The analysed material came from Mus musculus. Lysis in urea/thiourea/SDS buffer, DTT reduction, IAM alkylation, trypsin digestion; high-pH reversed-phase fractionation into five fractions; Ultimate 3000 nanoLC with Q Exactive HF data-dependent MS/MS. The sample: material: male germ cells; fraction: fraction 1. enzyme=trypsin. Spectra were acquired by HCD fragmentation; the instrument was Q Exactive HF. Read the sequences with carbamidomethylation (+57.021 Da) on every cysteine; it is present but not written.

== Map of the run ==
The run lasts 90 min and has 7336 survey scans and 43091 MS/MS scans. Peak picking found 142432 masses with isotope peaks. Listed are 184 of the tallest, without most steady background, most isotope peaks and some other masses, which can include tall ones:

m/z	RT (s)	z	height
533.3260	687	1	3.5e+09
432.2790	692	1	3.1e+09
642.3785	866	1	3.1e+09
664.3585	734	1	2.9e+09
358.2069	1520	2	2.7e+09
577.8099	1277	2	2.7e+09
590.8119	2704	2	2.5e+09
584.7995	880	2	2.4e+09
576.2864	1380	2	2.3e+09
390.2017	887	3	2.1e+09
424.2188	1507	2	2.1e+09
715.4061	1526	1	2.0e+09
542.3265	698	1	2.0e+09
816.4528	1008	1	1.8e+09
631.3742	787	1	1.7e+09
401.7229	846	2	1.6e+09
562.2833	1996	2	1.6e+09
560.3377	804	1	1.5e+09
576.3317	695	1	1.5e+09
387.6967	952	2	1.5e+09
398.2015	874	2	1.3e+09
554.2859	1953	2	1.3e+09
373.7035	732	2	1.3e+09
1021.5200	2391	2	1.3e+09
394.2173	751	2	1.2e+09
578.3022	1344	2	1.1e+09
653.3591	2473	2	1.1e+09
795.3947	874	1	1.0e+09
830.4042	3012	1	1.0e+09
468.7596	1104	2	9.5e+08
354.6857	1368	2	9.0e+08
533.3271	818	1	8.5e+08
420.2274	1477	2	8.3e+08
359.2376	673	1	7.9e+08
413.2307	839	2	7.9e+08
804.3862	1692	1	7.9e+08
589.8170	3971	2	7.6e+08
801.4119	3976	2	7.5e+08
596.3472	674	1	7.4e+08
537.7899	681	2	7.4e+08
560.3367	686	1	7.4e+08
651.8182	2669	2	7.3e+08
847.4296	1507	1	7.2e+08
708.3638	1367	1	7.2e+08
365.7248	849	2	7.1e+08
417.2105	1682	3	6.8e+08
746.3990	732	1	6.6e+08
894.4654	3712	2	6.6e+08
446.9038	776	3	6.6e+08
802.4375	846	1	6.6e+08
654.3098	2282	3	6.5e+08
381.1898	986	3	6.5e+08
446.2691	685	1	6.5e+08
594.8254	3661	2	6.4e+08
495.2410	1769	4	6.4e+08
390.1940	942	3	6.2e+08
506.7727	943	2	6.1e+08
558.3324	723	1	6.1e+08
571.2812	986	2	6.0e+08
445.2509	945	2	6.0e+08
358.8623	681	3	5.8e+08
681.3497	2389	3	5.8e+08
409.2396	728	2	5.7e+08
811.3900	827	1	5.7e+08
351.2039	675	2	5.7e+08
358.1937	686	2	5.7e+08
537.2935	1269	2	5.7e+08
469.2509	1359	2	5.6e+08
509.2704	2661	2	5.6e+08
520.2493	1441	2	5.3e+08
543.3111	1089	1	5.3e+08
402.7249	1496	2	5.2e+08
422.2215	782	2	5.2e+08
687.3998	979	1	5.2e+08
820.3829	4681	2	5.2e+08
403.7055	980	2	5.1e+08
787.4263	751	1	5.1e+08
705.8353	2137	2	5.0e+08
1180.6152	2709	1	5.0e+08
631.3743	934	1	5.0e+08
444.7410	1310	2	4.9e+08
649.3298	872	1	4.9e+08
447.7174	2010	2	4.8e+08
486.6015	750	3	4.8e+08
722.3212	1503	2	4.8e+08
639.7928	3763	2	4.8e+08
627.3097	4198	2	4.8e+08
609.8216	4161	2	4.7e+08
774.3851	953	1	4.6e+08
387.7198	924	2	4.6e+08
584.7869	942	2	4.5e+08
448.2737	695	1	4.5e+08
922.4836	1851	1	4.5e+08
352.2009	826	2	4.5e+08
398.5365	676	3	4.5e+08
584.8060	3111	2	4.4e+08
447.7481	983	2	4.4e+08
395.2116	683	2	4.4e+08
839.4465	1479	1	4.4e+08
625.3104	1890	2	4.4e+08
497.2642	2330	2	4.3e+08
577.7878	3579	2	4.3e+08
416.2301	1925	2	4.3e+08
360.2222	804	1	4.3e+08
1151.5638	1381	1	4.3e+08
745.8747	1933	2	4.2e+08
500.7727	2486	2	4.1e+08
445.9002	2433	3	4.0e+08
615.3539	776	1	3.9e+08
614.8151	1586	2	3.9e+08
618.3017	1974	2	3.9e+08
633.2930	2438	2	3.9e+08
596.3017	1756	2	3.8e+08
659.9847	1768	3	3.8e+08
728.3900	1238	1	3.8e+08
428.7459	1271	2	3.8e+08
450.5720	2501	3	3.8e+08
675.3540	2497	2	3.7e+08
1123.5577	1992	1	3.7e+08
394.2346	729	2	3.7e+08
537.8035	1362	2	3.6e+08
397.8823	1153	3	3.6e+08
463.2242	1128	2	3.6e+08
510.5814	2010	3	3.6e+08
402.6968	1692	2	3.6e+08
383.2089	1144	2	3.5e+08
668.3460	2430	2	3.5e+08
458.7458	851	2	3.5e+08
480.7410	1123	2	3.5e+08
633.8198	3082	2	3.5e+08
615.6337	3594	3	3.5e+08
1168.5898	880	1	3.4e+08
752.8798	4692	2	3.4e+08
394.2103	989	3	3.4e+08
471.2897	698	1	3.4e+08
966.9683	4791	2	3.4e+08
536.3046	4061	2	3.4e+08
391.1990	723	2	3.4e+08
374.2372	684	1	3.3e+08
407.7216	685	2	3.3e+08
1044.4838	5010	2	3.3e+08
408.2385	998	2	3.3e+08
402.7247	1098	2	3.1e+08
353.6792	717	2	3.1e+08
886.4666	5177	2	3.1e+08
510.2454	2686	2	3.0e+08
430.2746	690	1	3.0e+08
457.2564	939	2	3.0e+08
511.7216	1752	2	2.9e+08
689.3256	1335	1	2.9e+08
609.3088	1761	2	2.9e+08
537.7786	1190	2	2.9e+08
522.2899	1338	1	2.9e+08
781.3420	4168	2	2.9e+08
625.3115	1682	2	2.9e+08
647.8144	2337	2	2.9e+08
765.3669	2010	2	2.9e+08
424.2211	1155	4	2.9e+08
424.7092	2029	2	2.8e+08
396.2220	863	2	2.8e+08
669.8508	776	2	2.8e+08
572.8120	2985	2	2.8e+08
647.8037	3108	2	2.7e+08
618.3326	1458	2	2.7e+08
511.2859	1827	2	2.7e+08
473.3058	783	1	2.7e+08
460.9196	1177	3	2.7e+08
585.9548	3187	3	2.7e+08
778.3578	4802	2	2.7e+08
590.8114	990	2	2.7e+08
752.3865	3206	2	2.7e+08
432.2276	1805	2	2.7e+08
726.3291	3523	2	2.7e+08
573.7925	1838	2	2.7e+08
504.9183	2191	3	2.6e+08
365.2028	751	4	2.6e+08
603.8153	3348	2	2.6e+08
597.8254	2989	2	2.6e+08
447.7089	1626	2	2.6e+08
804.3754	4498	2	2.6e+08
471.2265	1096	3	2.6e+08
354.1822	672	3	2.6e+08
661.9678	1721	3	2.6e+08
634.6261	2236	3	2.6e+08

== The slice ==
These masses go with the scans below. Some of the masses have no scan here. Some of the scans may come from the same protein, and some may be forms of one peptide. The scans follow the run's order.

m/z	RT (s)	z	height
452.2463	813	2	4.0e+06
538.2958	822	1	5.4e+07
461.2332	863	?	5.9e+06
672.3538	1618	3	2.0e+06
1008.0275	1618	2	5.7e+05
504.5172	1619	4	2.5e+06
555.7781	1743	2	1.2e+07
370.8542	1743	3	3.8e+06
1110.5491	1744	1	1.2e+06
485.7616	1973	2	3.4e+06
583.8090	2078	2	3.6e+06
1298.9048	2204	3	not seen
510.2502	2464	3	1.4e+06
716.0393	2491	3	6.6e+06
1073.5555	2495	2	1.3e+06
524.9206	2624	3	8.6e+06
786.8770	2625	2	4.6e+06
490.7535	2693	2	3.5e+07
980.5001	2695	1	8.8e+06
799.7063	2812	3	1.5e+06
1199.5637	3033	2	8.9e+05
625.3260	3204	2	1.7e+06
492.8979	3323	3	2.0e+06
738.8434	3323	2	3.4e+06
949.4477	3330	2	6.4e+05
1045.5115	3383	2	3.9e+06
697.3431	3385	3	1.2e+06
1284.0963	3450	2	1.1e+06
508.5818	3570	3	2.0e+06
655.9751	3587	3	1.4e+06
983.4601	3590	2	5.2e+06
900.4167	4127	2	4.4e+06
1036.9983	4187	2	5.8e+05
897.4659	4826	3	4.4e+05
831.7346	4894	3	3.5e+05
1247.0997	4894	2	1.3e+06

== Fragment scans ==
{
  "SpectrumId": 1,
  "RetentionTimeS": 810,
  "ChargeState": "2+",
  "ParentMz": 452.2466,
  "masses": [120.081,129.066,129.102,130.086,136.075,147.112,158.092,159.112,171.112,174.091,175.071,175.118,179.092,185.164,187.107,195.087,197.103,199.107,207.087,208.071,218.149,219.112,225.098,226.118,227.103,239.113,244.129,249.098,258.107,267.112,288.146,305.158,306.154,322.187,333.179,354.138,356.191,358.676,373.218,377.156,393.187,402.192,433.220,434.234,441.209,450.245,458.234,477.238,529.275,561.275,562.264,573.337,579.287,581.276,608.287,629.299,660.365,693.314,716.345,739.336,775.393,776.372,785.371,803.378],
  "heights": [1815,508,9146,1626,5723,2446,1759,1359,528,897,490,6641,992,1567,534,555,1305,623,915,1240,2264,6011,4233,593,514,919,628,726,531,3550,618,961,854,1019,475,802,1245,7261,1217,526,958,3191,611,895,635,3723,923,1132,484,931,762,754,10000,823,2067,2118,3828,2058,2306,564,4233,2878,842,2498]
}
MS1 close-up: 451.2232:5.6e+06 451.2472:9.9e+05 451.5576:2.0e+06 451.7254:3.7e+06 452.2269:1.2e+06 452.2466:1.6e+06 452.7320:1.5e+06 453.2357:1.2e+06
Rank 1: KDSSLPTR [99%]
Protein: Protein PRRC2C (Prrc2c, Q3TLH4)
Peak labels: 175.118 (y1), 373.218 (y3), 573.337 (y5), 660.365 (y6), 775.393 (y7), 244.129 (b2), 158.092 (y1-NH3), 356.191 (y3-NH3), 226.118 (b2-H2O), 227.103 (b2-NH3), 306.154 (b6-NH3²⁺)
Further peaks fit a co-eluting peptide: VSHEQFR, 2+, precursor 451.73. Ions: 187.107 (b2), 322.187 (y2), 450.245 (y3), 579.287 (y4), 716.345 (y5), 803.378 (y6)

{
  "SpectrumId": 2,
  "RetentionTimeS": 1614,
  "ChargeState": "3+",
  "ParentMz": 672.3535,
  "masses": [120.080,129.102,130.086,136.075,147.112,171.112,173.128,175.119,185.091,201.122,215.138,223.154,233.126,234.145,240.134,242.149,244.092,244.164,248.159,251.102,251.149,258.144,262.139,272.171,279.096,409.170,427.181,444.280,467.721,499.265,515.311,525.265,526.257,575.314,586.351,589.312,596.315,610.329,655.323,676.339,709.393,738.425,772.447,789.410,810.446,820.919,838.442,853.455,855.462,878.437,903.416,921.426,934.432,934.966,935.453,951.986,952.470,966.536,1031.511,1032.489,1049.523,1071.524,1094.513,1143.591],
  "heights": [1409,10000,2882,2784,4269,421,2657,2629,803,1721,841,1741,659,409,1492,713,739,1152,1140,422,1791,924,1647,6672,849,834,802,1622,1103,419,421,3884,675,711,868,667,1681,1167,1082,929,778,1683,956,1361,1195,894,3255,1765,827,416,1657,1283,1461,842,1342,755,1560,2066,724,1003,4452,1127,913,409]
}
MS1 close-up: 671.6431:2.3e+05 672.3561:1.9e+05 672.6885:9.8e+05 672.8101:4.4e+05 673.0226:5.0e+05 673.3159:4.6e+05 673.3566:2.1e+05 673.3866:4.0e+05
Rank 1: IDNRPLEKPYIREEDK [99%]
Protein: Protein PRRC2C (Prrc2c, Q3TLH4)
Peak labels: 147.112 (y1), 262.139 (y2), 789.410 (y6), 952.470 (y7), 1049.523 (y8), 525.265 (y8²⁺), 589.312 (y9²⁺), 499.265 (b4), 596.315 (b5), 709.393 (b6), 838.442 (b7), 966.536 (b8), 934.966 (b15²⁺), 129.102 (y1-H2O), 130.086 (y1-NH3), 935.453 (y7-NH3), 1031.511 (y8-H2O), 1032.489 (y8-NH3), 201.122 (a2), 810.446 (a7), 136.075 (Imm-Y)

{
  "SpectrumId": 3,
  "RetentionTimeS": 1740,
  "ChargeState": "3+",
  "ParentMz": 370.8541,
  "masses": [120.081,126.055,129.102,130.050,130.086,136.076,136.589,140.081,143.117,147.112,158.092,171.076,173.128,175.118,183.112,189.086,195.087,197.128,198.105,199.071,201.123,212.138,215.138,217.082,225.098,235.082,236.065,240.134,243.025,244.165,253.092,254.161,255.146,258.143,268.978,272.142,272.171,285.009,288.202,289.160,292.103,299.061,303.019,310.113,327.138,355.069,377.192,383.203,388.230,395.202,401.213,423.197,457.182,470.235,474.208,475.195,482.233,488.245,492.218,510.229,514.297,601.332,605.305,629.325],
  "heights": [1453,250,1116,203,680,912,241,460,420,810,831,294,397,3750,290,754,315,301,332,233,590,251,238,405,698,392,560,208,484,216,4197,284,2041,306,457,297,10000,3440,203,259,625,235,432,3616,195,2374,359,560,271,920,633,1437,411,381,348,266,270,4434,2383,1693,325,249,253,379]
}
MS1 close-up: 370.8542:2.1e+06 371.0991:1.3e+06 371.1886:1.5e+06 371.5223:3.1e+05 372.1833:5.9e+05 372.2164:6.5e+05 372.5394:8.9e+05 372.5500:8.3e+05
Rank 1: DHGISLSEPR [99%]
Protein: Protein PRRC2C (Prrc2c, Q3TLH4)
Peak labels: 175.118 (y1), 272.171 (y2), 136.589 (y2²⁺), 401.213 (y3), 488.245 (y4), 601.332 (y5), 253.092 (b2), 310.113 (b3), 423.197 (b4), 510.229 (b5), 158.092 (y1-NH3), 254.161 (y2-H2O), 255.146 (y2-NH3), 383.203 (y3-H2O), 470.235 (y4-H2O), 235.082 (b2-H2O), 292.103 (b3-H2O), 492.218 (b5-H2O), 605.305 (b6-H2O), 225.098 (a2), 395.202 (a4), 482.233 (a5), 173.128 (int IS-CO), 183.112 (int IS-H2O), 189.086 (int SE-CO), 195.087 (int HG), 199.071 (int SE-H2O), 201.123 (int IS), 217.082 (int SE), 240.134 (int GIS-H2O), 258.143 (int GIS)

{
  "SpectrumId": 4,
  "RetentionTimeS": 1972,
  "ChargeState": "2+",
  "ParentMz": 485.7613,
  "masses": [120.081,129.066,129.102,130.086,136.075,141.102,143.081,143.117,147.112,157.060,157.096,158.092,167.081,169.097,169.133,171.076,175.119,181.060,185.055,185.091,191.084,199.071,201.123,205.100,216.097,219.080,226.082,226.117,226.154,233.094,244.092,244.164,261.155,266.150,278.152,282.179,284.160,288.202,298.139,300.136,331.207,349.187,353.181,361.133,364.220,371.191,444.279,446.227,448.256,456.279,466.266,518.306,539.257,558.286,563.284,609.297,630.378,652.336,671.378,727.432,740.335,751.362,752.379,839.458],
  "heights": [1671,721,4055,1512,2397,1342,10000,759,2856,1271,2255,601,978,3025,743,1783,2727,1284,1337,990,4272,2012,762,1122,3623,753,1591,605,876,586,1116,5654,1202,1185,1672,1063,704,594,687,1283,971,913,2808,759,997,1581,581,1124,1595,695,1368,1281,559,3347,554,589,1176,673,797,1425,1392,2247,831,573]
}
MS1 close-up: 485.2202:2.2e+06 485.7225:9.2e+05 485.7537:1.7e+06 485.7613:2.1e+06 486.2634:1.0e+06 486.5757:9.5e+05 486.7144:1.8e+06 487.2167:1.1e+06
Rank 1: NEPSVSIPK [99%]
Protein: Protein PRRC2C (Prrc2c, Q3TLH4)
Peak labels: 147.112 (y1), 244.164 (y2), 444.279 (y4), 630.378 (y6), 727.432 (y7), 364.220 (y7²⁺), 244.092 (b2), 129.102 (y1-H2O), 130.086 (y1-NH3), 226.154 (y2-H2O), 226.082 (b2-H2O), 216.097 (a2), 266.150 (int PSV-H2O), 284.160 (int PSV), 371.191 (int PSVS)

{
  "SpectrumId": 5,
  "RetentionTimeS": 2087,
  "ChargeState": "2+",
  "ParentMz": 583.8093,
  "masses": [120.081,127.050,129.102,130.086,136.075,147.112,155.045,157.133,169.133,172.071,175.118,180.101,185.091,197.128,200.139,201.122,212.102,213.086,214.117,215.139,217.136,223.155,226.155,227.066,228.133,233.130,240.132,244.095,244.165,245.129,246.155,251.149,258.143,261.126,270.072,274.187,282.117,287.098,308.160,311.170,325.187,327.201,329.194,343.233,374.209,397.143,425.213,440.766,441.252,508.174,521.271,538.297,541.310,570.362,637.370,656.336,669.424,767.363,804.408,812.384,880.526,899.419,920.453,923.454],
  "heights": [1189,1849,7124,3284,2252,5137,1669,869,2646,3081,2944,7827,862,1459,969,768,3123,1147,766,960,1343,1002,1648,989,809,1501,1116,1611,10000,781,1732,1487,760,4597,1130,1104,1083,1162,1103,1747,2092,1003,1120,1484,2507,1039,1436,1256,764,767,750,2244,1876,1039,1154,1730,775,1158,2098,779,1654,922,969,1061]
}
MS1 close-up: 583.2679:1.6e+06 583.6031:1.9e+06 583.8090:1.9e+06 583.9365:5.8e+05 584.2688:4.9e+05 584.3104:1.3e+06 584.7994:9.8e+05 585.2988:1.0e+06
Rank 1: GNDPNVNIVPK [99%]
Protein: Protein PRRC2C (Prrc2c, Q3TLH4)
Peak labels: 147.112 (y1), 244.165 (y2), 343.233 (y3), 570.362 (y5), 669.424 (y6), 880.526 (y8), 440.766 (y8²⁺), 172.071 (b2), 287.098 (b3), 923.454 (b9), 129.102 (y1-H2O), 130.086 (y1-NH3), 226.155 (y2-H2O), 155.045 (b2-NH3), 270.072 (b3-NH3), 311.170 (int PNV), 327.201 (int VNI), 425.213 (int PNVN), 538.297 (int PNVNI)

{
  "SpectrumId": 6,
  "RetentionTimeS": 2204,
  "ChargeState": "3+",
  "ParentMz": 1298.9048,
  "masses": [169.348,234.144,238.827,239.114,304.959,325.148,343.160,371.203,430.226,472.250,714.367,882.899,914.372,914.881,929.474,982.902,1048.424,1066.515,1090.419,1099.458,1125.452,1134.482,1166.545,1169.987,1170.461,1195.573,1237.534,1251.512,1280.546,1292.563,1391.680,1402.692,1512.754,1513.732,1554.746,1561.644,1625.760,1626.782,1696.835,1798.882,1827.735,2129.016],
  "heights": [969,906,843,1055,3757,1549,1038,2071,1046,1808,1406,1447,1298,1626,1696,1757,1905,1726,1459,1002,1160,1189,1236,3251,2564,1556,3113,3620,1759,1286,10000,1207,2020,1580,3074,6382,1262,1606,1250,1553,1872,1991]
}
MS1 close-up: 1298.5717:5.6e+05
Rank 1: SAEETGDARPETAMDHEHMTAAYPVEHSQLETHSK via the M+2 peak [90%]
Protein: Protein PRRC2C (Prrc2c, Q3TLH4)
Peak labels: 234.144 (y2), 371.203 (y3), 472.250 (y4), 714.367 (y6), 929.474 (y8), 1066.515 (y9), 1195.573 (y10), 1391.680 (y12), 1554.746 (y13), 1625.760 (y14), 1696.835 (y15), 1166.545 (y20²⁺), 1561.644 (b15), 1827.735 (b17), 914.372 (b17²⁺), 982.902 (b18²⁺), 1048.424 (b19²⁺), 1134.482 (b21²⁺), 1169.987 (b22²⁺), 1251.512 (b23²⁺), 1280.546 (y22-H2O²⁺), 1090.419 (b20-NH3²⁺), 1125.452 (b21-H2O²⁺), 1292.563 (precursor-NH3³⁺), 239.114 (int TH), 914.881 (b17²⁺+i)

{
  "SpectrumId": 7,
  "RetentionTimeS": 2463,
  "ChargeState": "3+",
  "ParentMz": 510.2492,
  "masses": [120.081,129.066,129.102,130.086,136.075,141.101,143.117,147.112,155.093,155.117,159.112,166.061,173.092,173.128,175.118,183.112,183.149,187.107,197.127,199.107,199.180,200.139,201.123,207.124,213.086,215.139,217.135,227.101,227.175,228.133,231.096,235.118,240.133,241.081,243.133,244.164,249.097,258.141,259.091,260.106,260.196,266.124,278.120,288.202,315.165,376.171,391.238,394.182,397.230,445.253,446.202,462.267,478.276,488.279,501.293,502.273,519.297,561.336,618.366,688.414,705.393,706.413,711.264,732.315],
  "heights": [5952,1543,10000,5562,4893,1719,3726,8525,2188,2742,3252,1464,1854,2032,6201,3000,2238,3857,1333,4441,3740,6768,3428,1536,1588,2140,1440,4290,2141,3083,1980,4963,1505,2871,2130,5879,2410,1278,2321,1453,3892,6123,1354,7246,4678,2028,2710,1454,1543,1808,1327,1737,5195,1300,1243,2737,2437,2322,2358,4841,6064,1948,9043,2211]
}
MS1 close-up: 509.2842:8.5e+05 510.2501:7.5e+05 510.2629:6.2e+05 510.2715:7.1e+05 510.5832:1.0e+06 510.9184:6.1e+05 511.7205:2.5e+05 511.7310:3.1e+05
Rank 1: HQQDSDLSVQMLK [99%]
Protein: tRNA (cytosine(38)-C(5))-methyltransferase (Trdmt1, O55055)
Peak labels: 147.112 (y1), 260.196 (y2), 391.238 (y3), 519.297 (y4), 618.366 (y5), 705.393 (y6), 266.124 (b2), 394.182 (b3), 711.264 (b6), 129.102 (y1-H2O), 130.086 (y1-NH3), 502.273 (y4-NH3), 249.097 (b2-NH3), 376.171 (b3-H2O), 315.165 (int SVQ), 446.202 (int SVQM)

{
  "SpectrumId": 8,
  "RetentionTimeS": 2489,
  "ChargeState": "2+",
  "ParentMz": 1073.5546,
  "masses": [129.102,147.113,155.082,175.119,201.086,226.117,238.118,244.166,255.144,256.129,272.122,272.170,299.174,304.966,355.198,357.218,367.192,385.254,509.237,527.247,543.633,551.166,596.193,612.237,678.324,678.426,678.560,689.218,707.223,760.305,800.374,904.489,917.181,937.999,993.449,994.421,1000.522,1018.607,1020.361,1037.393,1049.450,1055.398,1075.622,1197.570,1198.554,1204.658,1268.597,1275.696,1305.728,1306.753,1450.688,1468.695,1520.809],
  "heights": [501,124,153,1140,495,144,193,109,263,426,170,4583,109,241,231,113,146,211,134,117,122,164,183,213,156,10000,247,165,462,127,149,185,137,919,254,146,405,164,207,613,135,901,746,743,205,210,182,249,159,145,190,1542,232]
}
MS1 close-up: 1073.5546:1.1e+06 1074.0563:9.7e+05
Rank 1: AEAPGTVSSAAEGPKDPPVLPR [99%]
Protein: NudC domain-containing protein 3 (Nudcd3, Q8R1N4)
Peak labels: 175.119 (y1), 272.170 (y2), 385.254 (y3), 678.426 (y6), 1018.607 (y9), 1075.622 (y10), 1204.658 (y11), 1275.696 (y12), 1520.809 (y15), 937.999 (y19²⁺), 201.086 (b2), 272.122 (b3), 527.247 (b6), 800.374 (b9), 1468.695 (b16), 255.144 (y2-NH3), 509.237 (b6-H2O), 1450.688 (b16-H2O), 155.082 (int PG), 226.117 (int APG), 238.118 (int PGT-H2O), 256.129 (int PGT), 355.198 (int PGTV)

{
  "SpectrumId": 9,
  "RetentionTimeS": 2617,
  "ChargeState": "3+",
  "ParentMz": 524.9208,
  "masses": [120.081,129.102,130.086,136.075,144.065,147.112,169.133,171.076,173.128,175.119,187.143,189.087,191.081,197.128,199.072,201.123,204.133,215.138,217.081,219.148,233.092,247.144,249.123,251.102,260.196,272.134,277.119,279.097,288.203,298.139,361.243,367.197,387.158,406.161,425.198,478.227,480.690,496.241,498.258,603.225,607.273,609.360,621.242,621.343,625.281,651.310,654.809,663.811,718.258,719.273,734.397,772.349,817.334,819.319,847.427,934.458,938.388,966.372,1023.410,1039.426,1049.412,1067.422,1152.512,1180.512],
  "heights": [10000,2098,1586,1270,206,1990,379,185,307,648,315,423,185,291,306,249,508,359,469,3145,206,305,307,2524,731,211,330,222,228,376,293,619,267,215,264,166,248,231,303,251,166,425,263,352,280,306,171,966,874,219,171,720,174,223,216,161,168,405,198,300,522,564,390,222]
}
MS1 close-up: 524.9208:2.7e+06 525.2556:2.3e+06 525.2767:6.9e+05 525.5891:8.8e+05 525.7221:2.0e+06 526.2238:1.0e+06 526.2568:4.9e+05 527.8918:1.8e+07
Rank 1: FVSEDDRN[+0.9840]TFTLK [98%]
Protein: Heat shock 70 kDa protein 4 (Hspa4, Q61316)
Peak labels: 147.112 (y1), 260.196 (y2), 361.243 (y3), 609.360 (y5), 498.258 (y8²⁺), 663.811 (y11²⁺), 247.144 (b2), 129.102 (y1-H2O), 130.086 (y1-NH3), 654.809 (y11-H2O²⁺), 219.148 (a2), 187.143 (int TL-CO), 189.087 (int SE-CO), 197.128 (int TL-H2O), 199.072 (int SE-H2O), 215.138 (int TL), 217.081 (int SE), 249.123 (int TF), 272.134 (int DR), 387.158 (int DDR), 120.081 (Imm-F)

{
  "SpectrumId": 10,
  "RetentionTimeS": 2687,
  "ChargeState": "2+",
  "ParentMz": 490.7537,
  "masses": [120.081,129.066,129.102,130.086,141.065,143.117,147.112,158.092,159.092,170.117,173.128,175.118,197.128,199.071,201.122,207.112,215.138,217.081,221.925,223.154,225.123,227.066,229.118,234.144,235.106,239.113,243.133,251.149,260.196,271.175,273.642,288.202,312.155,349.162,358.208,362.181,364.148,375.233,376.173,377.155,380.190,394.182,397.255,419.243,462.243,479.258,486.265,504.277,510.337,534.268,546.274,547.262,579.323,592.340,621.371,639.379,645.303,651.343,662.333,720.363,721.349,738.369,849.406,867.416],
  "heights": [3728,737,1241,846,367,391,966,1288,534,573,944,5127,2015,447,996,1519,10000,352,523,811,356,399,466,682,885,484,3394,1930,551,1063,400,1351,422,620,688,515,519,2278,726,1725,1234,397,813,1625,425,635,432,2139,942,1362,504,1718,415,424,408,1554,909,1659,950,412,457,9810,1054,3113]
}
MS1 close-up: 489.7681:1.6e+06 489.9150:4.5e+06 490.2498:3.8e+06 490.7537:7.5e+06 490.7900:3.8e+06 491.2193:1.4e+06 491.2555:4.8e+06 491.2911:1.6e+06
Rank 1: LESFESLR [99%]
Protein: Rho guanine nucleotide exchange factor 2 (Arhgef2, Q60875)
Peak labels: 175.118 (y1), 288.202 (y2), 375.233 (y3), 504.277 (y4), 651.343 (y5), 738.369 (y6), 867.416 (y7), 243.133 (b2), 158.092 (y1-NH3), 271.175 (y2-NH3), 358.208 (y3-NH3), 486.265 (y4-H2O), 720.363 (y6-H2O), 721.349 (y6-NH3), 849.406 (y7-H2O), 225.123 (b2-H2O), 312.155 (b3-H2O), 215.138 (a2), 173.128 (int SL-CO), 199.071 (int ES-H2O), 201.122 (int SL), 207.112 (int SF-CO), 217.081 (int ES), 235.106 (int SF), 364.148 (int ESF), 120.081 (Imm-F)

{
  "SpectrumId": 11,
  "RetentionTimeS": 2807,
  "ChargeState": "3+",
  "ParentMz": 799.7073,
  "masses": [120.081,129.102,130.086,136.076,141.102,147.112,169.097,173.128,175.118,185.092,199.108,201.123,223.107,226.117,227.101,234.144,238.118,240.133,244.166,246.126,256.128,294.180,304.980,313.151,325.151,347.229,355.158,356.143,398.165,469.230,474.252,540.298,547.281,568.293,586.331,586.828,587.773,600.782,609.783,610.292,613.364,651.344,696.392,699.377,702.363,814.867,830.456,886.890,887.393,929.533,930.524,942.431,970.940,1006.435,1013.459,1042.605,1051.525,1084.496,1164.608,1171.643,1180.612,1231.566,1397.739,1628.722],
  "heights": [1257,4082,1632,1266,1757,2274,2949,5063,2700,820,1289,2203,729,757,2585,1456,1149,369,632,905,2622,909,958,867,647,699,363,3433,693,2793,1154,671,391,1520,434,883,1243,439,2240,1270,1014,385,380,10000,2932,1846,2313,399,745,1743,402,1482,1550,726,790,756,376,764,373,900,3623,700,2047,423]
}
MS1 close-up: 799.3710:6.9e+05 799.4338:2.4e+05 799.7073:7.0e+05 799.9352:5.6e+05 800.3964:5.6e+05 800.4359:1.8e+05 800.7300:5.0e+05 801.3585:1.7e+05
Rank 1: ISPASPAGSPNADFAAHEESLGDR via the M+1 peak [90%]
Protein: Endosome-associated-trafficking regulator 1 (Entr1, A2AIW0)
Peak labels: 175.118 (y1), 547.281 (y5), 942.431 (y8), 1013.459 (y9), 1084.496 (y10), 1231.566 (y11), 1628.722 (y15), 814.867 (y15²⁺), 886.890 (y17²⁺), 970.940 (y19²⁺), 201.123 (b2), 173.128 (a2), 226.117 (int PAG), 238.118 (int SPA-H2O), 256.128 (int SPA), 313.151 (int SPAG), 398.165 (int PNAD), 120.081 (Imm-F), 887.393 (y17²⁺+i)

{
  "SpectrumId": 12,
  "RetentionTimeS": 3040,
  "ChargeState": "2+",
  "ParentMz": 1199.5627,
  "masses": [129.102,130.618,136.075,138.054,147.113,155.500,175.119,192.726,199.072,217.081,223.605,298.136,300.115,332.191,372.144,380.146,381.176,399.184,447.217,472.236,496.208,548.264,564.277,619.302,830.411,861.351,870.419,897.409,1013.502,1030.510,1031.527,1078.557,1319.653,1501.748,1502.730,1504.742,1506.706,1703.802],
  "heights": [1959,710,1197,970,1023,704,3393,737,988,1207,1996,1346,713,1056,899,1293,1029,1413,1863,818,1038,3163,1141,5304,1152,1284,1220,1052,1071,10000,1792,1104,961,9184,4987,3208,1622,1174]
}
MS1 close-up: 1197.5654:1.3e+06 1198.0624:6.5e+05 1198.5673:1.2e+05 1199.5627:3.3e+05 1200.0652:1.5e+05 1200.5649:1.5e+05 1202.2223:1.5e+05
Rank 1: ESVTDYTTPSSSLPNTVATN[+0.9840]NAK [85%]
Protein: Protein PRRC2C (Prrc2c, Q3TLH4)
Peak labels: 147.113 (y1), 332.191 (y3), 447.217 (y4), 548.264 (y5), 619.302 (y6), 1030.510 (y10), 1501.748 (y15), 217.081 (b2), 129.102 (y1-H2O), 199.072 (b2-H2O), 298.136 (b3-H2O), 399.184 (b4-H2O), 380.146 (int TDY), 472.236 (int PSSSL), 136.075 (Imm-Y)

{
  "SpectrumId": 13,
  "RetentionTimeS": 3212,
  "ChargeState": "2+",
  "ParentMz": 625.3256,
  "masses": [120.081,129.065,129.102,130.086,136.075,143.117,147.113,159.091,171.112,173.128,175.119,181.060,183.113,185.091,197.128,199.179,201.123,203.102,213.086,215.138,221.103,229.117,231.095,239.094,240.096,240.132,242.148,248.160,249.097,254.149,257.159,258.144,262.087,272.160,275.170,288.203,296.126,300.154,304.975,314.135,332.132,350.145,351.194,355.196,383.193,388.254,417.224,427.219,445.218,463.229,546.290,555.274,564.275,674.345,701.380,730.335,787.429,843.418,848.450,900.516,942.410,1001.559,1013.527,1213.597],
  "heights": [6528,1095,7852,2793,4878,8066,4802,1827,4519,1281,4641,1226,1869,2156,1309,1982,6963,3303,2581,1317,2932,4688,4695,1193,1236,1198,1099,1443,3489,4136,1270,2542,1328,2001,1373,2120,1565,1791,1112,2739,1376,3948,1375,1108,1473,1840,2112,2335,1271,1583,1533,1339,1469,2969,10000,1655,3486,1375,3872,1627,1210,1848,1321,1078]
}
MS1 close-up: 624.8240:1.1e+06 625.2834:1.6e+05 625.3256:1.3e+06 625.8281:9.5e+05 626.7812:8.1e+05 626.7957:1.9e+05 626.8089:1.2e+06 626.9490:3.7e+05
Rank 1: [-17.0265]-QHTLLQEELR [95%]
Protein: Rho guanine nucleotide exchange factor 2 (Arhgef2, Q60875)
Peak labels: 175.119 (y1), 288.203 (y2), 546.290 (y4), 674.345 (y5), 787.429 (y6), 900.516 (y7), 1001.559 (y8), 249.097 (b2), 350.145 (b3), 463.229 (b4), 332.132 (b3-H2O), 445.218 (b4-H2O), 221.103 (a2)
Further peaks fit a co-eluting peptide: GLTEFPSELQK, 2+, precursor 624.83. Ions: 147.113 (y1), 171.112 (b2), 272.160 (b3), 275.170 (y2), 388.254 (y3), 701.380 (y6), 848.450 (y7)

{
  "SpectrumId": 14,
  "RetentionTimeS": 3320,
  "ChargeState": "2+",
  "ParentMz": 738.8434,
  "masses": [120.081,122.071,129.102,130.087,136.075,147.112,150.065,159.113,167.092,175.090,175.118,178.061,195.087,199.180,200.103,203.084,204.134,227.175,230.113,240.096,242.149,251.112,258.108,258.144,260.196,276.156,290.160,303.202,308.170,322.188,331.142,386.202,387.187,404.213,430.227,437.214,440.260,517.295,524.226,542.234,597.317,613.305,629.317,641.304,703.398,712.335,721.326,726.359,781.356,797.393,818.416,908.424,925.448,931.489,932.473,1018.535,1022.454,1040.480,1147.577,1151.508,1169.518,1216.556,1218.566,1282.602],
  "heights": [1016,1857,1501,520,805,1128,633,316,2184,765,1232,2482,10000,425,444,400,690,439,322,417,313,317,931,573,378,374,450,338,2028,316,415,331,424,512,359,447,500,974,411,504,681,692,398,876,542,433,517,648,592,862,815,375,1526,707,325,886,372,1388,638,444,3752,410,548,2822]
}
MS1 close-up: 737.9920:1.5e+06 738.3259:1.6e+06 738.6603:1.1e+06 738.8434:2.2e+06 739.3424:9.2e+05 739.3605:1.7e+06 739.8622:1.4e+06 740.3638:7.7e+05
Rank 1: GHIEDQAEQFFR [99%]
Protein: GPI-anchor transamidase (Pigk, Q9CXY9)
Peak labels: 175.118 (y1), 322.188 (y2), 597.317 (y4), 726.359 (y5), 797.393 (y6), 925.448 (y7), 1040.480 (y8), 1169.518 (y9), 1282.602 (y10), 195.087 (b2), 308.170 (b3), 437.214 (b4), 908.424 (y7-NH3), 1022.454 (y8-H2O), 1151.508 (y9-H2O), 290.160 (b3-H2O), 167.092 (a2), 200.103 (int QA), 230.113 (int EQ-CO), 240.096 (int EQ-H2O), 258.108 (int EQ), 120.081 (Imm-F)

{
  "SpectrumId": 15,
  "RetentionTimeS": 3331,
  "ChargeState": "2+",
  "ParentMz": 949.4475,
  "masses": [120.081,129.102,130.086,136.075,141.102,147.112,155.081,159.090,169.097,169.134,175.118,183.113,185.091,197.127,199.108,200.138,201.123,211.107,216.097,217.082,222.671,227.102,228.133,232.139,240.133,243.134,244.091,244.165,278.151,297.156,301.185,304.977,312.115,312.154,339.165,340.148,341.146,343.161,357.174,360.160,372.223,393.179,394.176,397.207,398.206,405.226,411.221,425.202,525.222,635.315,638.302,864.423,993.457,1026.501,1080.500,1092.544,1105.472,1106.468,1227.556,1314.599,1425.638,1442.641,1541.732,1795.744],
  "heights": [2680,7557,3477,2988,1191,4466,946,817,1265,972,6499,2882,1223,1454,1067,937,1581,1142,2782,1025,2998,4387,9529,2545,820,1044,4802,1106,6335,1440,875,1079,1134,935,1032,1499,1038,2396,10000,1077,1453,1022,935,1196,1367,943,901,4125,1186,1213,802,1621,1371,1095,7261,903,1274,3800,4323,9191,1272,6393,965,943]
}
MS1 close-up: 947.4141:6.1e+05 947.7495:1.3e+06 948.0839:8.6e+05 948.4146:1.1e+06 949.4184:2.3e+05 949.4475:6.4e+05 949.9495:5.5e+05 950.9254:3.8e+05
Rank 1: LNEVQSFSETQTEMVR [99%]
Protein: Endosome-associated-trafficking regulator 1 (Entr1, A2AIW0)
Peak labels: 175.118 (y1), 405.226 (y3), 635.315 (y5), 864.423 (y7), 993.457 (y8), 1080.500 (y9), 1227.556 (y10), 1314.599 (y11), 1442.641 (y12), 1541.732 (y13), 228.133 (b2), 357.174 (b3), 1425.638 (y12-NH3), 211.107 (b2-NH3), 339.165 (b3-H2O), 340.148 (b3-NH3), 200.138 (a2), 216.097 (int QS), 217.082 (int SE), 244.091 (int NE), 343.161 (int NEV), 360.160 (int EMV), 120.081 (Imm-F)

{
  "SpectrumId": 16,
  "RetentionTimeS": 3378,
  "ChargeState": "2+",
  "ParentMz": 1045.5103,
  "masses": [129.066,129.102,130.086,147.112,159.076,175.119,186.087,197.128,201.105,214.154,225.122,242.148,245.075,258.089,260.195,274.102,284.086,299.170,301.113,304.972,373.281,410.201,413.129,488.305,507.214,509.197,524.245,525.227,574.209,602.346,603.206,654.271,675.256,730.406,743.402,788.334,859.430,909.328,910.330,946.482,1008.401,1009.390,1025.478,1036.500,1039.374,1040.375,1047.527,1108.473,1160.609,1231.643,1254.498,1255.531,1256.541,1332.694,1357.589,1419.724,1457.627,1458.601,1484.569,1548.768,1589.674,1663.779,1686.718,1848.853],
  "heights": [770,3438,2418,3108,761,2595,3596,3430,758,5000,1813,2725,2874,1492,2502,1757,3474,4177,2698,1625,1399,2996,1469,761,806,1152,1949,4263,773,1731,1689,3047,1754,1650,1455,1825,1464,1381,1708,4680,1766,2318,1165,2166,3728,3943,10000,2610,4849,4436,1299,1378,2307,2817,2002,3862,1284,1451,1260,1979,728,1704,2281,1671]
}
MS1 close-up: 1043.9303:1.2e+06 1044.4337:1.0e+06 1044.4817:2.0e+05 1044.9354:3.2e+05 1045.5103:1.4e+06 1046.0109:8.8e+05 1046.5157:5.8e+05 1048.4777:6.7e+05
Rank 1: QLGQDESTAITSEQNDILK [99%]
Protein: Protein PRRC2C (Prrc2c, Q3TLH4)
Peak labels: 147.112 (y1), 260.195 (y2), 373.281 (y3), 488.305 (y4), 602.346 (y5), 730.406 (y6), 946.482 (y8), 1047.527 (y9), 1160.609 (y10), 1231.643 (y11), 1332.694 (y12), 1419.724 (y13), 1548.768 (y14), 1663.779 (y15), 242.148 (b2), 299.170 (b3), 129.102 (y1-H2O), 130.086 (y1-NH3), 225.122 (b2-NH3), 410.201 (b4-NH3), 524.245 (b5-H2O), 525.227 (b5-NH3), 654.271 (b6-NH3), 1025.478 (b10-H2O), 214.154 (a2), 1036.500 (precursor-H2O²⁺), 186.087 (int GQ), 245.075 (int DE), 301.113 (int GQD)

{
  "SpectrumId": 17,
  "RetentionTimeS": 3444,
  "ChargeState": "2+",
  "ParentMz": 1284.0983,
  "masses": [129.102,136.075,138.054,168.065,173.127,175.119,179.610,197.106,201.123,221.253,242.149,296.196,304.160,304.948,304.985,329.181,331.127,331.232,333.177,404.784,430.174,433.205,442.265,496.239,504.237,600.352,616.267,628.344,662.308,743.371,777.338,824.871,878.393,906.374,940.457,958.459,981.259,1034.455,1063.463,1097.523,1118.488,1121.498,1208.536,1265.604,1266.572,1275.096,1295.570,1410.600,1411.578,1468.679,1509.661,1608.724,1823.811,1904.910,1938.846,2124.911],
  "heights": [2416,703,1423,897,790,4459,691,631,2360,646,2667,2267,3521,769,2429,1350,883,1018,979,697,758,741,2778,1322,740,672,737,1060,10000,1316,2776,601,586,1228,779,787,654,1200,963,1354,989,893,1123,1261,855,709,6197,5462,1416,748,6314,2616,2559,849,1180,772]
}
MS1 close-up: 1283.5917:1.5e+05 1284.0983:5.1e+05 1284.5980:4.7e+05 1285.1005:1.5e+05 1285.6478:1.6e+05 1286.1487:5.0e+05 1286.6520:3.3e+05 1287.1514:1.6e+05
Rank 1: ISLQWDSQVVDSSSKEDGTAEER via the M+1 peak [99%]
Protein: GPI-anchor transamidase (Pigk, Q9CXY9)
Peak labels: 175.119 (y1), 304.160 (y2), 433.205 (y3), 504.237 (y4), 662.308 (y6), 777.338 (y7), 906.374 (y8), 1034.455 (y9), 1121.498 (y10), 1208.536 (y11), 1295.570 (y12), 1410.600 (y13), 1509.661 (y14), 1608.724 (y15), 1823.811 (y17), 1938.846 (y18), 2124.911 (y19), 201.123 (b2), 442.265 (b4), 628.344 (b5), 743.371 (b6), 958.459 (b8), 1904.910 (b17), 1118.488 (y20-NH3²⁺), 296.196 (b3-H2O), 940.457 (b8-H2O), 173.127 (a2), 600.352 (a5), 1275.096 (precursor-NH3²⁺), 242.149 (int LQ), 329.181 (int SLQ)

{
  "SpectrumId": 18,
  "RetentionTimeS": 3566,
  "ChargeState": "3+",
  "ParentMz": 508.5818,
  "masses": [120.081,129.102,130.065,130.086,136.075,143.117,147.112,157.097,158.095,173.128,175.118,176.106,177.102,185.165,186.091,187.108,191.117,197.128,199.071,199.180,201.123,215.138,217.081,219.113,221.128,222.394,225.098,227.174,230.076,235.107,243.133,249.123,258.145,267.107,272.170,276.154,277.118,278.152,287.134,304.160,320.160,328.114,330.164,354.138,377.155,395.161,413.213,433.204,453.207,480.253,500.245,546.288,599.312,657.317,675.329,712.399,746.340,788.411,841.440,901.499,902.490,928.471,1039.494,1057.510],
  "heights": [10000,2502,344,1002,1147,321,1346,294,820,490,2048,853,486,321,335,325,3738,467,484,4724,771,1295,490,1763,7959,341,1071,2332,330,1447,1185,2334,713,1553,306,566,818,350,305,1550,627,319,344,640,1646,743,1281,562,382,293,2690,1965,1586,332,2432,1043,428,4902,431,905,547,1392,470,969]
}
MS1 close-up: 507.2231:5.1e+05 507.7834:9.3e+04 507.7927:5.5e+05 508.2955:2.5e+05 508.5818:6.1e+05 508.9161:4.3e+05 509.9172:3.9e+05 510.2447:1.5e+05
Rank 1: TFAFESELVSHEK [99%]
Protein: Zinc finger protein 597 (Zfp597, E9Q6S0)
Peak labels: 147.112 (y1), 276.154 (y2), 413.213 (y3), 500.245 (y4), 599.312 (y5), 712.399 (y6), 841.440 (y7), 928.471 (y8), 1057.510 (y9), 249.123 (b2), 320.160 (b3), 129.102 (y1-H2O), 130.086 (y1-NH3), 258.145 (y2-H2O), 1039.494 (y9-H2O), 221.128 (a2), 330.164 (int SEL), 354.138 (int SHE), 453.207 (int VSHE), 120.081 (Imm-F)

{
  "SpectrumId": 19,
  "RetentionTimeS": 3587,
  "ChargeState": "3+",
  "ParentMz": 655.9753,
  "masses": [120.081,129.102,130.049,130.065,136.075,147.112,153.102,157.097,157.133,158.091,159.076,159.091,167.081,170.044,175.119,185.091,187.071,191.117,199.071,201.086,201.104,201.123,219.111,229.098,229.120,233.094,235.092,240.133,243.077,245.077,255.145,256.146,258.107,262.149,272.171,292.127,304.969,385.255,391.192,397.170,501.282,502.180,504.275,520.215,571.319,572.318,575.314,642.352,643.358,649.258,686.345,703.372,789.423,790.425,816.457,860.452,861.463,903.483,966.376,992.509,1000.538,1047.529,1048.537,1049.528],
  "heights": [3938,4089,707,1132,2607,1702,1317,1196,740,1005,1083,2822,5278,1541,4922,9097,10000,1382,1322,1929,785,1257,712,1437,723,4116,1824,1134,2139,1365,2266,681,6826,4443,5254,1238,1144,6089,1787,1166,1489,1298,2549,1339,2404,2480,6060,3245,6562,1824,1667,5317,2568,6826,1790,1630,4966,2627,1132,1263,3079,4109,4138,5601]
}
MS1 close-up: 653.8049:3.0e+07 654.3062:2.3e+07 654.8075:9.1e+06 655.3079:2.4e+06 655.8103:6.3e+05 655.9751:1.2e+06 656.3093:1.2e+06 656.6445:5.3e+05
Rank 1: PMYQETSEPSLQALESR [99%]
Protein: a variant or close relative of Aminoacyl tRNA synthase complex-interacting multifunctional protein 2 (Aimp2, Q8R010)
Peak labels: 175.119 (y1), 262.149 (y2), 391.192 (y3), 504.275 (y4), 575.314 (y5), 703.372 (y6), 816.457 (y7), 903.483 (y8), 1000.538 (y9), 229.098 (b2), 520.215 (b4), 649.258 (b5), 966.376 (b8), 158.091 (y1-NH3), 686.345 (y6-NH3), 201.104 (a2), 136.075 (Imm-Y)

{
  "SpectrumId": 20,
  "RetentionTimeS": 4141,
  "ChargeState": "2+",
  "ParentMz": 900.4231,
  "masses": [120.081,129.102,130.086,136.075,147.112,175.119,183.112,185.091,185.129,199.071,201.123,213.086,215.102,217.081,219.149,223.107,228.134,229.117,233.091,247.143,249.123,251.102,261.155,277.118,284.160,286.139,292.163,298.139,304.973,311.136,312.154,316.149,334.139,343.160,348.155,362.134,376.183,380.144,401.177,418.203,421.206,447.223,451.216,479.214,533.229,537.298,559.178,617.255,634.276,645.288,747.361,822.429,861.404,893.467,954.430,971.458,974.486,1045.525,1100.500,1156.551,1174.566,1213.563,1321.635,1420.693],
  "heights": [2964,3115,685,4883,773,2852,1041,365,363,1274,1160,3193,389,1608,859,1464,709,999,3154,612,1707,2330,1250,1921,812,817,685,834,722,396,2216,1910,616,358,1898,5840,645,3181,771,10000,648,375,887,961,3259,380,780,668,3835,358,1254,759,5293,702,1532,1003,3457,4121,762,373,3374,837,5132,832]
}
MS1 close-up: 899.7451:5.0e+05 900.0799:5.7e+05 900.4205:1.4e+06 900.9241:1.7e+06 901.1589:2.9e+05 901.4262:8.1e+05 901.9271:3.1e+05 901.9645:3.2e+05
Rank 1: YSEVFEAINITN[+0.9840]NER [99%]
Protein: Casein kinase II subunit alpha' (Csnk2a2, O54833)
Peak labels: 175.119 (y1), 418.203 (y3), 533.229 (y4), 634.276 (y5), 747.361 (y6), 861.404 (y7), 974.486 (y8), 1045.525 (y9), 1174.566 (y10), 1321.635 (y11), 1420.693 (y12), 251.102 (b2), 380.144 (b3), 479.214 (b4), 401.177 (y3-NH3), 617.255 (y5-NH3), 1156.551 (y10-H2O), 233.091 (b2-H2O), 362.134 (b3-H2O), 223.107 (a2), 451.216 (a4), 185.129 (int AI), 199.071 (int SE-H2O), 201.123 (int EV-CO), 217.081 (int SE), 219.149 (int VF-CO), 228.134 (int IN), 229.117 (int EV), 247.143 (int VF), 249.123 (int FE-CO), 277.118 (int FE), 298.139 (int SEV-H2O), 316.149 (int SEV), 348.155 (int FEA), 376.183 (int EVF), 447.223 (int VFEA), 120.081 (Imm-F), 136.075 (Imm-Y)

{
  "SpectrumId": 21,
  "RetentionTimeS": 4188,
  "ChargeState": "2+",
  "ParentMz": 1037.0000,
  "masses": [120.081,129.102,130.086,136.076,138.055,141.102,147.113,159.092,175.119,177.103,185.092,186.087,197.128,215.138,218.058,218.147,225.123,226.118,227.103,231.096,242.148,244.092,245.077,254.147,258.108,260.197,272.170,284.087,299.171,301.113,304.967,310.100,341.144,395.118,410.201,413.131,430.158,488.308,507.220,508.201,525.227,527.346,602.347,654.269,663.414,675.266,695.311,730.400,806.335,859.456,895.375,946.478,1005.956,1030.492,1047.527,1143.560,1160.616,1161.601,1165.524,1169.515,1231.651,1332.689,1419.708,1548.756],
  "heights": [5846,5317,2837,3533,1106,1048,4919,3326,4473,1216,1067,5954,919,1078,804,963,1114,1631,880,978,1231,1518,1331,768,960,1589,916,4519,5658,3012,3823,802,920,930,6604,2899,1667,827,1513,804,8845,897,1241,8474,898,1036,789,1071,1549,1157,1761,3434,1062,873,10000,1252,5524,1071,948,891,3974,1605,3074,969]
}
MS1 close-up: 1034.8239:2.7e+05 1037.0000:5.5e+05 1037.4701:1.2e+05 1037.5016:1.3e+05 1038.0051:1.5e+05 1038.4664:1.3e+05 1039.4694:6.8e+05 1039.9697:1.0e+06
Compared with scan 16, the neutral mass is about 17.02 Da lighter. The peaks in common include scan 16's y6, y8, y9, y10, y11, y12, y13 and y14. Moved by the same mass: that scan's b2 to 225.123.
Rank 1: [-17.0265]-QLGQDESTAITSEQNDILK [99%]
Protein: Protein PRRC2C (Prrc2c, Q3TLH4)
Peak labels: 147.113 (y1), 260.197 (y2), 488.308 (y4), 602.347 (y5), 730.400 (y6), 859.456 (y7), 946.478 (y8), 1047.527 (y9), 1160.616 (y10), 1231.651 (y11), 1332.689 (y12), 1419.708 (y13), 1548.756 (y14), 225.123 (b2), 410.201 (b4), 525.227 (b5), 654.269 (b6), 129.102 (y1-H2O), 130.086 (y1-NH3), 1030.492 (y9-NH3), 1143.560 (y10-NH3), 507.220 (b5-H2O), 508.201 (b5-NH3), 895.375 (b9-H2O), 197.128 (a2), 254.147 (a3), 186.087 (int GQ), 215.138 (int IT), 244.092 (int QD), 245.077 (int DE), 258.108 (int EQ), 299.171 (int LGQ), 301.113 (int GQD)

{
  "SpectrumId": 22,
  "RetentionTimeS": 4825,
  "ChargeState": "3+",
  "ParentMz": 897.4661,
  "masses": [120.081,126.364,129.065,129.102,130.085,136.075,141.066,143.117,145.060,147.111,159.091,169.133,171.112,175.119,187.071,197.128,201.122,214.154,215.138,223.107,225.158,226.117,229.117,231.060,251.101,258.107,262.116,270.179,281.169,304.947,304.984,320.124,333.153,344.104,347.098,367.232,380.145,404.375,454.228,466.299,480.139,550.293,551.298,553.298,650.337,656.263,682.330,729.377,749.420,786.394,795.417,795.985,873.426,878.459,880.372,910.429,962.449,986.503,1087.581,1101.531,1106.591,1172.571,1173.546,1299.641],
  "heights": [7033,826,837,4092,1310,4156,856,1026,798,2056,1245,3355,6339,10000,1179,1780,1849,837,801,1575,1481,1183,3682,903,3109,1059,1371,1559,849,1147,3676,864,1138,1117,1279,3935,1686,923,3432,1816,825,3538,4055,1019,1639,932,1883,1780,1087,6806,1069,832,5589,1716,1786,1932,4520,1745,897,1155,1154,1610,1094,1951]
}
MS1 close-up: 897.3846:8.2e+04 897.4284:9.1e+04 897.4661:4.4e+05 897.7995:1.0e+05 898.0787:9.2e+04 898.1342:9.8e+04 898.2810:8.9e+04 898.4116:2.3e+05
Rank 1: VAVPVPVQEVEIDAAADLSGPQEVEK via the M+1 peak [90%]
Protein: NudC domain-containing protein 3 (Nudcd3, Q8R1N4)
Peak labels: 147.111 (y1), 729.377 (y6), 786.394 (y7), 873.426 (y8), 986.503 (y9), 1101.531 (y10), 1172.571 (y11), 171.112 (b2), 270.179 (b3), 367.232 (b4), 466.299 (b5), 129.102 (y1-H2O), 130.085 (y1-NH3), 143.117 (a2), 258.107 (int DAA), 454.228 (int PVQE), 553.298 (int PVQEV)

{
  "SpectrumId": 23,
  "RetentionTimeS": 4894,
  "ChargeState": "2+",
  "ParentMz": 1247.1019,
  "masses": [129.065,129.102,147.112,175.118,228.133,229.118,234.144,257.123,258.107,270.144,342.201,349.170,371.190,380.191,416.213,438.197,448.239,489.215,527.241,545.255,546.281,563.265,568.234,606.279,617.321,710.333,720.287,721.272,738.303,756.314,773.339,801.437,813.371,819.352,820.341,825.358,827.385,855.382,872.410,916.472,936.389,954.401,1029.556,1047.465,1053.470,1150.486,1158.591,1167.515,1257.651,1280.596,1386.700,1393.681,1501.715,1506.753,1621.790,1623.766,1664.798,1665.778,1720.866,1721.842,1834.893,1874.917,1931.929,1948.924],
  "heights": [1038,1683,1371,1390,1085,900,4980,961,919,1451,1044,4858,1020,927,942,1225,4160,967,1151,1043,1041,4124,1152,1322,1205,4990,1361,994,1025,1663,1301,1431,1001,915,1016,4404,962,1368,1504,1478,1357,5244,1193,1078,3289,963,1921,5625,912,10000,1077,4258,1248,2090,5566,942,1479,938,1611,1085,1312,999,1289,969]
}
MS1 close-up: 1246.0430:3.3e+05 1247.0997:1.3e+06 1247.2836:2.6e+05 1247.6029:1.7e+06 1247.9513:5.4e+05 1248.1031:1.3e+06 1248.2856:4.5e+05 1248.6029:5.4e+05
Rank 1: SSLGAENNVDLILNVEDFDVDSK [99%]
Protein: Lipid scramblase CLPTM1L (Clptm1l, Q8BXA5)
Peak labels: 147.112 (y1), 234.144 (y2), 349.170 (y3), 448.239 (y4), 563.265 (y5), 710.333 (y6), 825.358 (y7), 954.401 (y8), 1053.470 (y9), 1167.515 (y10), 1280.596 (y11), 1393.681 (y12), 1506.753 (y13), 1621.790 (y14), 1720.866 (y15), 1834.893 (y16), 416.213 (b5), 545.255 (b6), 773.339 (b8), 872.410 (b9), 129.102 (y1-H2O), 936.389 (y8-H2O), 1150.486 (y10-NH3), 1931.929 (y17-NH3), 270.144 (b3-H2O), 527.241 (b6-H2O), 756.314 (b8-NH3), 855.382 (b9-NH3), 129.065 (int GA), 228.133 (int LN), 229.118 (int DL), 258.107 (int GAE), 342.201 (int DLI), 371.190 (int LGAE)

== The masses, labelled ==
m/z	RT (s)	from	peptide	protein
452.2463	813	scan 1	KDSSLPTR	Prrc2c
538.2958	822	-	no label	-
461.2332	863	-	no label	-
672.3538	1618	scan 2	IDNRPLEKPYIREEDK	Prrc2c
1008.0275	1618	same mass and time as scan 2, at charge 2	IDNRPLEKPYIREEDK	Prrc2c
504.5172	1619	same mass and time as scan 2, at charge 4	IDNRPLEKPYIREEDK	Prrc2c
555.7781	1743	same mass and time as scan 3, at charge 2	DHGISLSEPR	Prrc2c
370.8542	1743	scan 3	DHGISLSEPR	Prrc2c
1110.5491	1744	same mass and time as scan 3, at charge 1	DHGISLSEPR	Prrc2c
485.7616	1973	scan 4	NEPSVSIPK	Prrc2c
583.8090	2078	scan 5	GNDPNVNIVPK	Prrc2c
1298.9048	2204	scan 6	SAEETGDARPETAMDHEHMTAAYPVEHSQLETHSK via the M+2 peak	Prrc2c
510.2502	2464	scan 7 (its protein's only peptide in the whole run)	HQQDSDLSVQMLK	Trdmt1 (rests on one peptide)
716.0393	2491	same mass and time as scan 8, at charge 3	AEAPGTVSSAAEGPKDPPVLPR	Nudcd3
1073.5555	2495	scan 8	AEAPGTVSSAAEGPKDPPVLPR	Nudcd3
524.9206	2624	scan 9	FVSEDDRN[+0.9840]TFTLK	Hspa4
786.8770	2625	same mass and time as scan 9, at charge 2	FVSEDDRN[+0.9840]TFTLK	Hspa4
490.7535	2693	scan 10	LESFESLR	Arhgef2
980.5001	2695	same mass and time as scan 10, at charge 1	LESFESLR	Arhgef2
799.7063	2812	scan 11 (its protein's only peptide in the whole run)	ISPASPAGSPNADFAAHEESLGDR via the M+1 peak	Entr1 (rests on one peptide)
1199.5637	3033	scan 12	ESVTDYTTPSSSLPNTVATN[+0.9840]NAK	Prrc2c
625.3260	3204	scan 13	[-17.0265]-QHTLLQEELR	Arhgef2
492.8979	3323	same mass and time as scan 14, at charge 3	GHIEDQAEQFFR	Pigk
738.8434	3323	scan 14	GHIEDQAEQFFR	Pigk
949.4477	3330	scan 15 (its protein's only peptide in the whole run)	LNEVQSFSETQTEMVR	Entr1 (rests on one peptide)
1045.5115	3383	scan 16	QLGQDESTAITSEQNDILK	Prrc2c
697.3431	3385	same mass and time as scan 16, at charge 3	QLGQDESTAITSEQNDILK	Prrc2c
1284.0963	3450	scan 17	ISLQWDSQVVDSSSKEDGTAEER via the M+1 peak	Pigk
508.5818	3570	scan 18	TFAFESELVSHEK	Zfp597
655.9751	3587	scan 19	PMYQETSEPSLQALESR	a variant or close relative of Aimp2
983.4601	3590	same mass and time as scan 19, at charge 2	PMYQETSEPSLQALESR	a variant or close relative of Aimp2
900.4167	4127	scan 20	YSEVFEAINITN[+0.9840]NER	Csnk2a2
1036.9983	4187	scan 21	[-17.0265]-QLGQDESTAITSEQNDILK	Prrc2c
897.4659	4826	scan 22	VAVPVPVQEVEIDAAADLSGPQEVEK via the M+1 peak	Nudcd3
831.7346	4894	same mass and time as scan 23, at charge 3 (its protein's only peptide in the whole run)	SSLGAENNVDLILNVEDFDVDSK	Clptm1l (rests on one peptide)
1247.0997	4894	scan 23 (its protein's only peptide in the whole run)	SSLGAENNVDLILNVEDFDVDSK	Clptm1l (rests on one peptide)

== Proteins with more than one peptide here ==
- Scans 1, 2, 3, 4, 5, 6, 12, 16 and 21: 8 peptides of Protein PRRC2C (Prrc2c, Q3TLH4). These scans cover residues 71-81, 198-216, 771-780, 800-834, 915-923, 1134-1141, 1286-1301 and 2137-2159 of its 2846 residues.
- Scans 8 and 22: 2 peptides of NudC domain-containing protein 3 (Nudcd3, Q8R1N4). These scans cover residues 106-131 and 151-172 of its 363 residues.
- Scans 10 and 13: 2 peptides of Rho guanine nucleotide exchange factor 2 (Arhgef2, Q60875). These scans cover residues 644-651 and 809-818 of its 985 residues.
- Scans 11 and 15: 2 peptides of Endosome-associated-trafficking regulator 1 (Entr1, A2AIW0). These scans cover residues 237-260 and 283-298 of its 432 residues.
- Scans 14 and 17: 2 peptides of GPI-anchor transamidase (Pigk, Q9CXY9). These scans cover residues 28-39 and 317-339 of its 395 residues.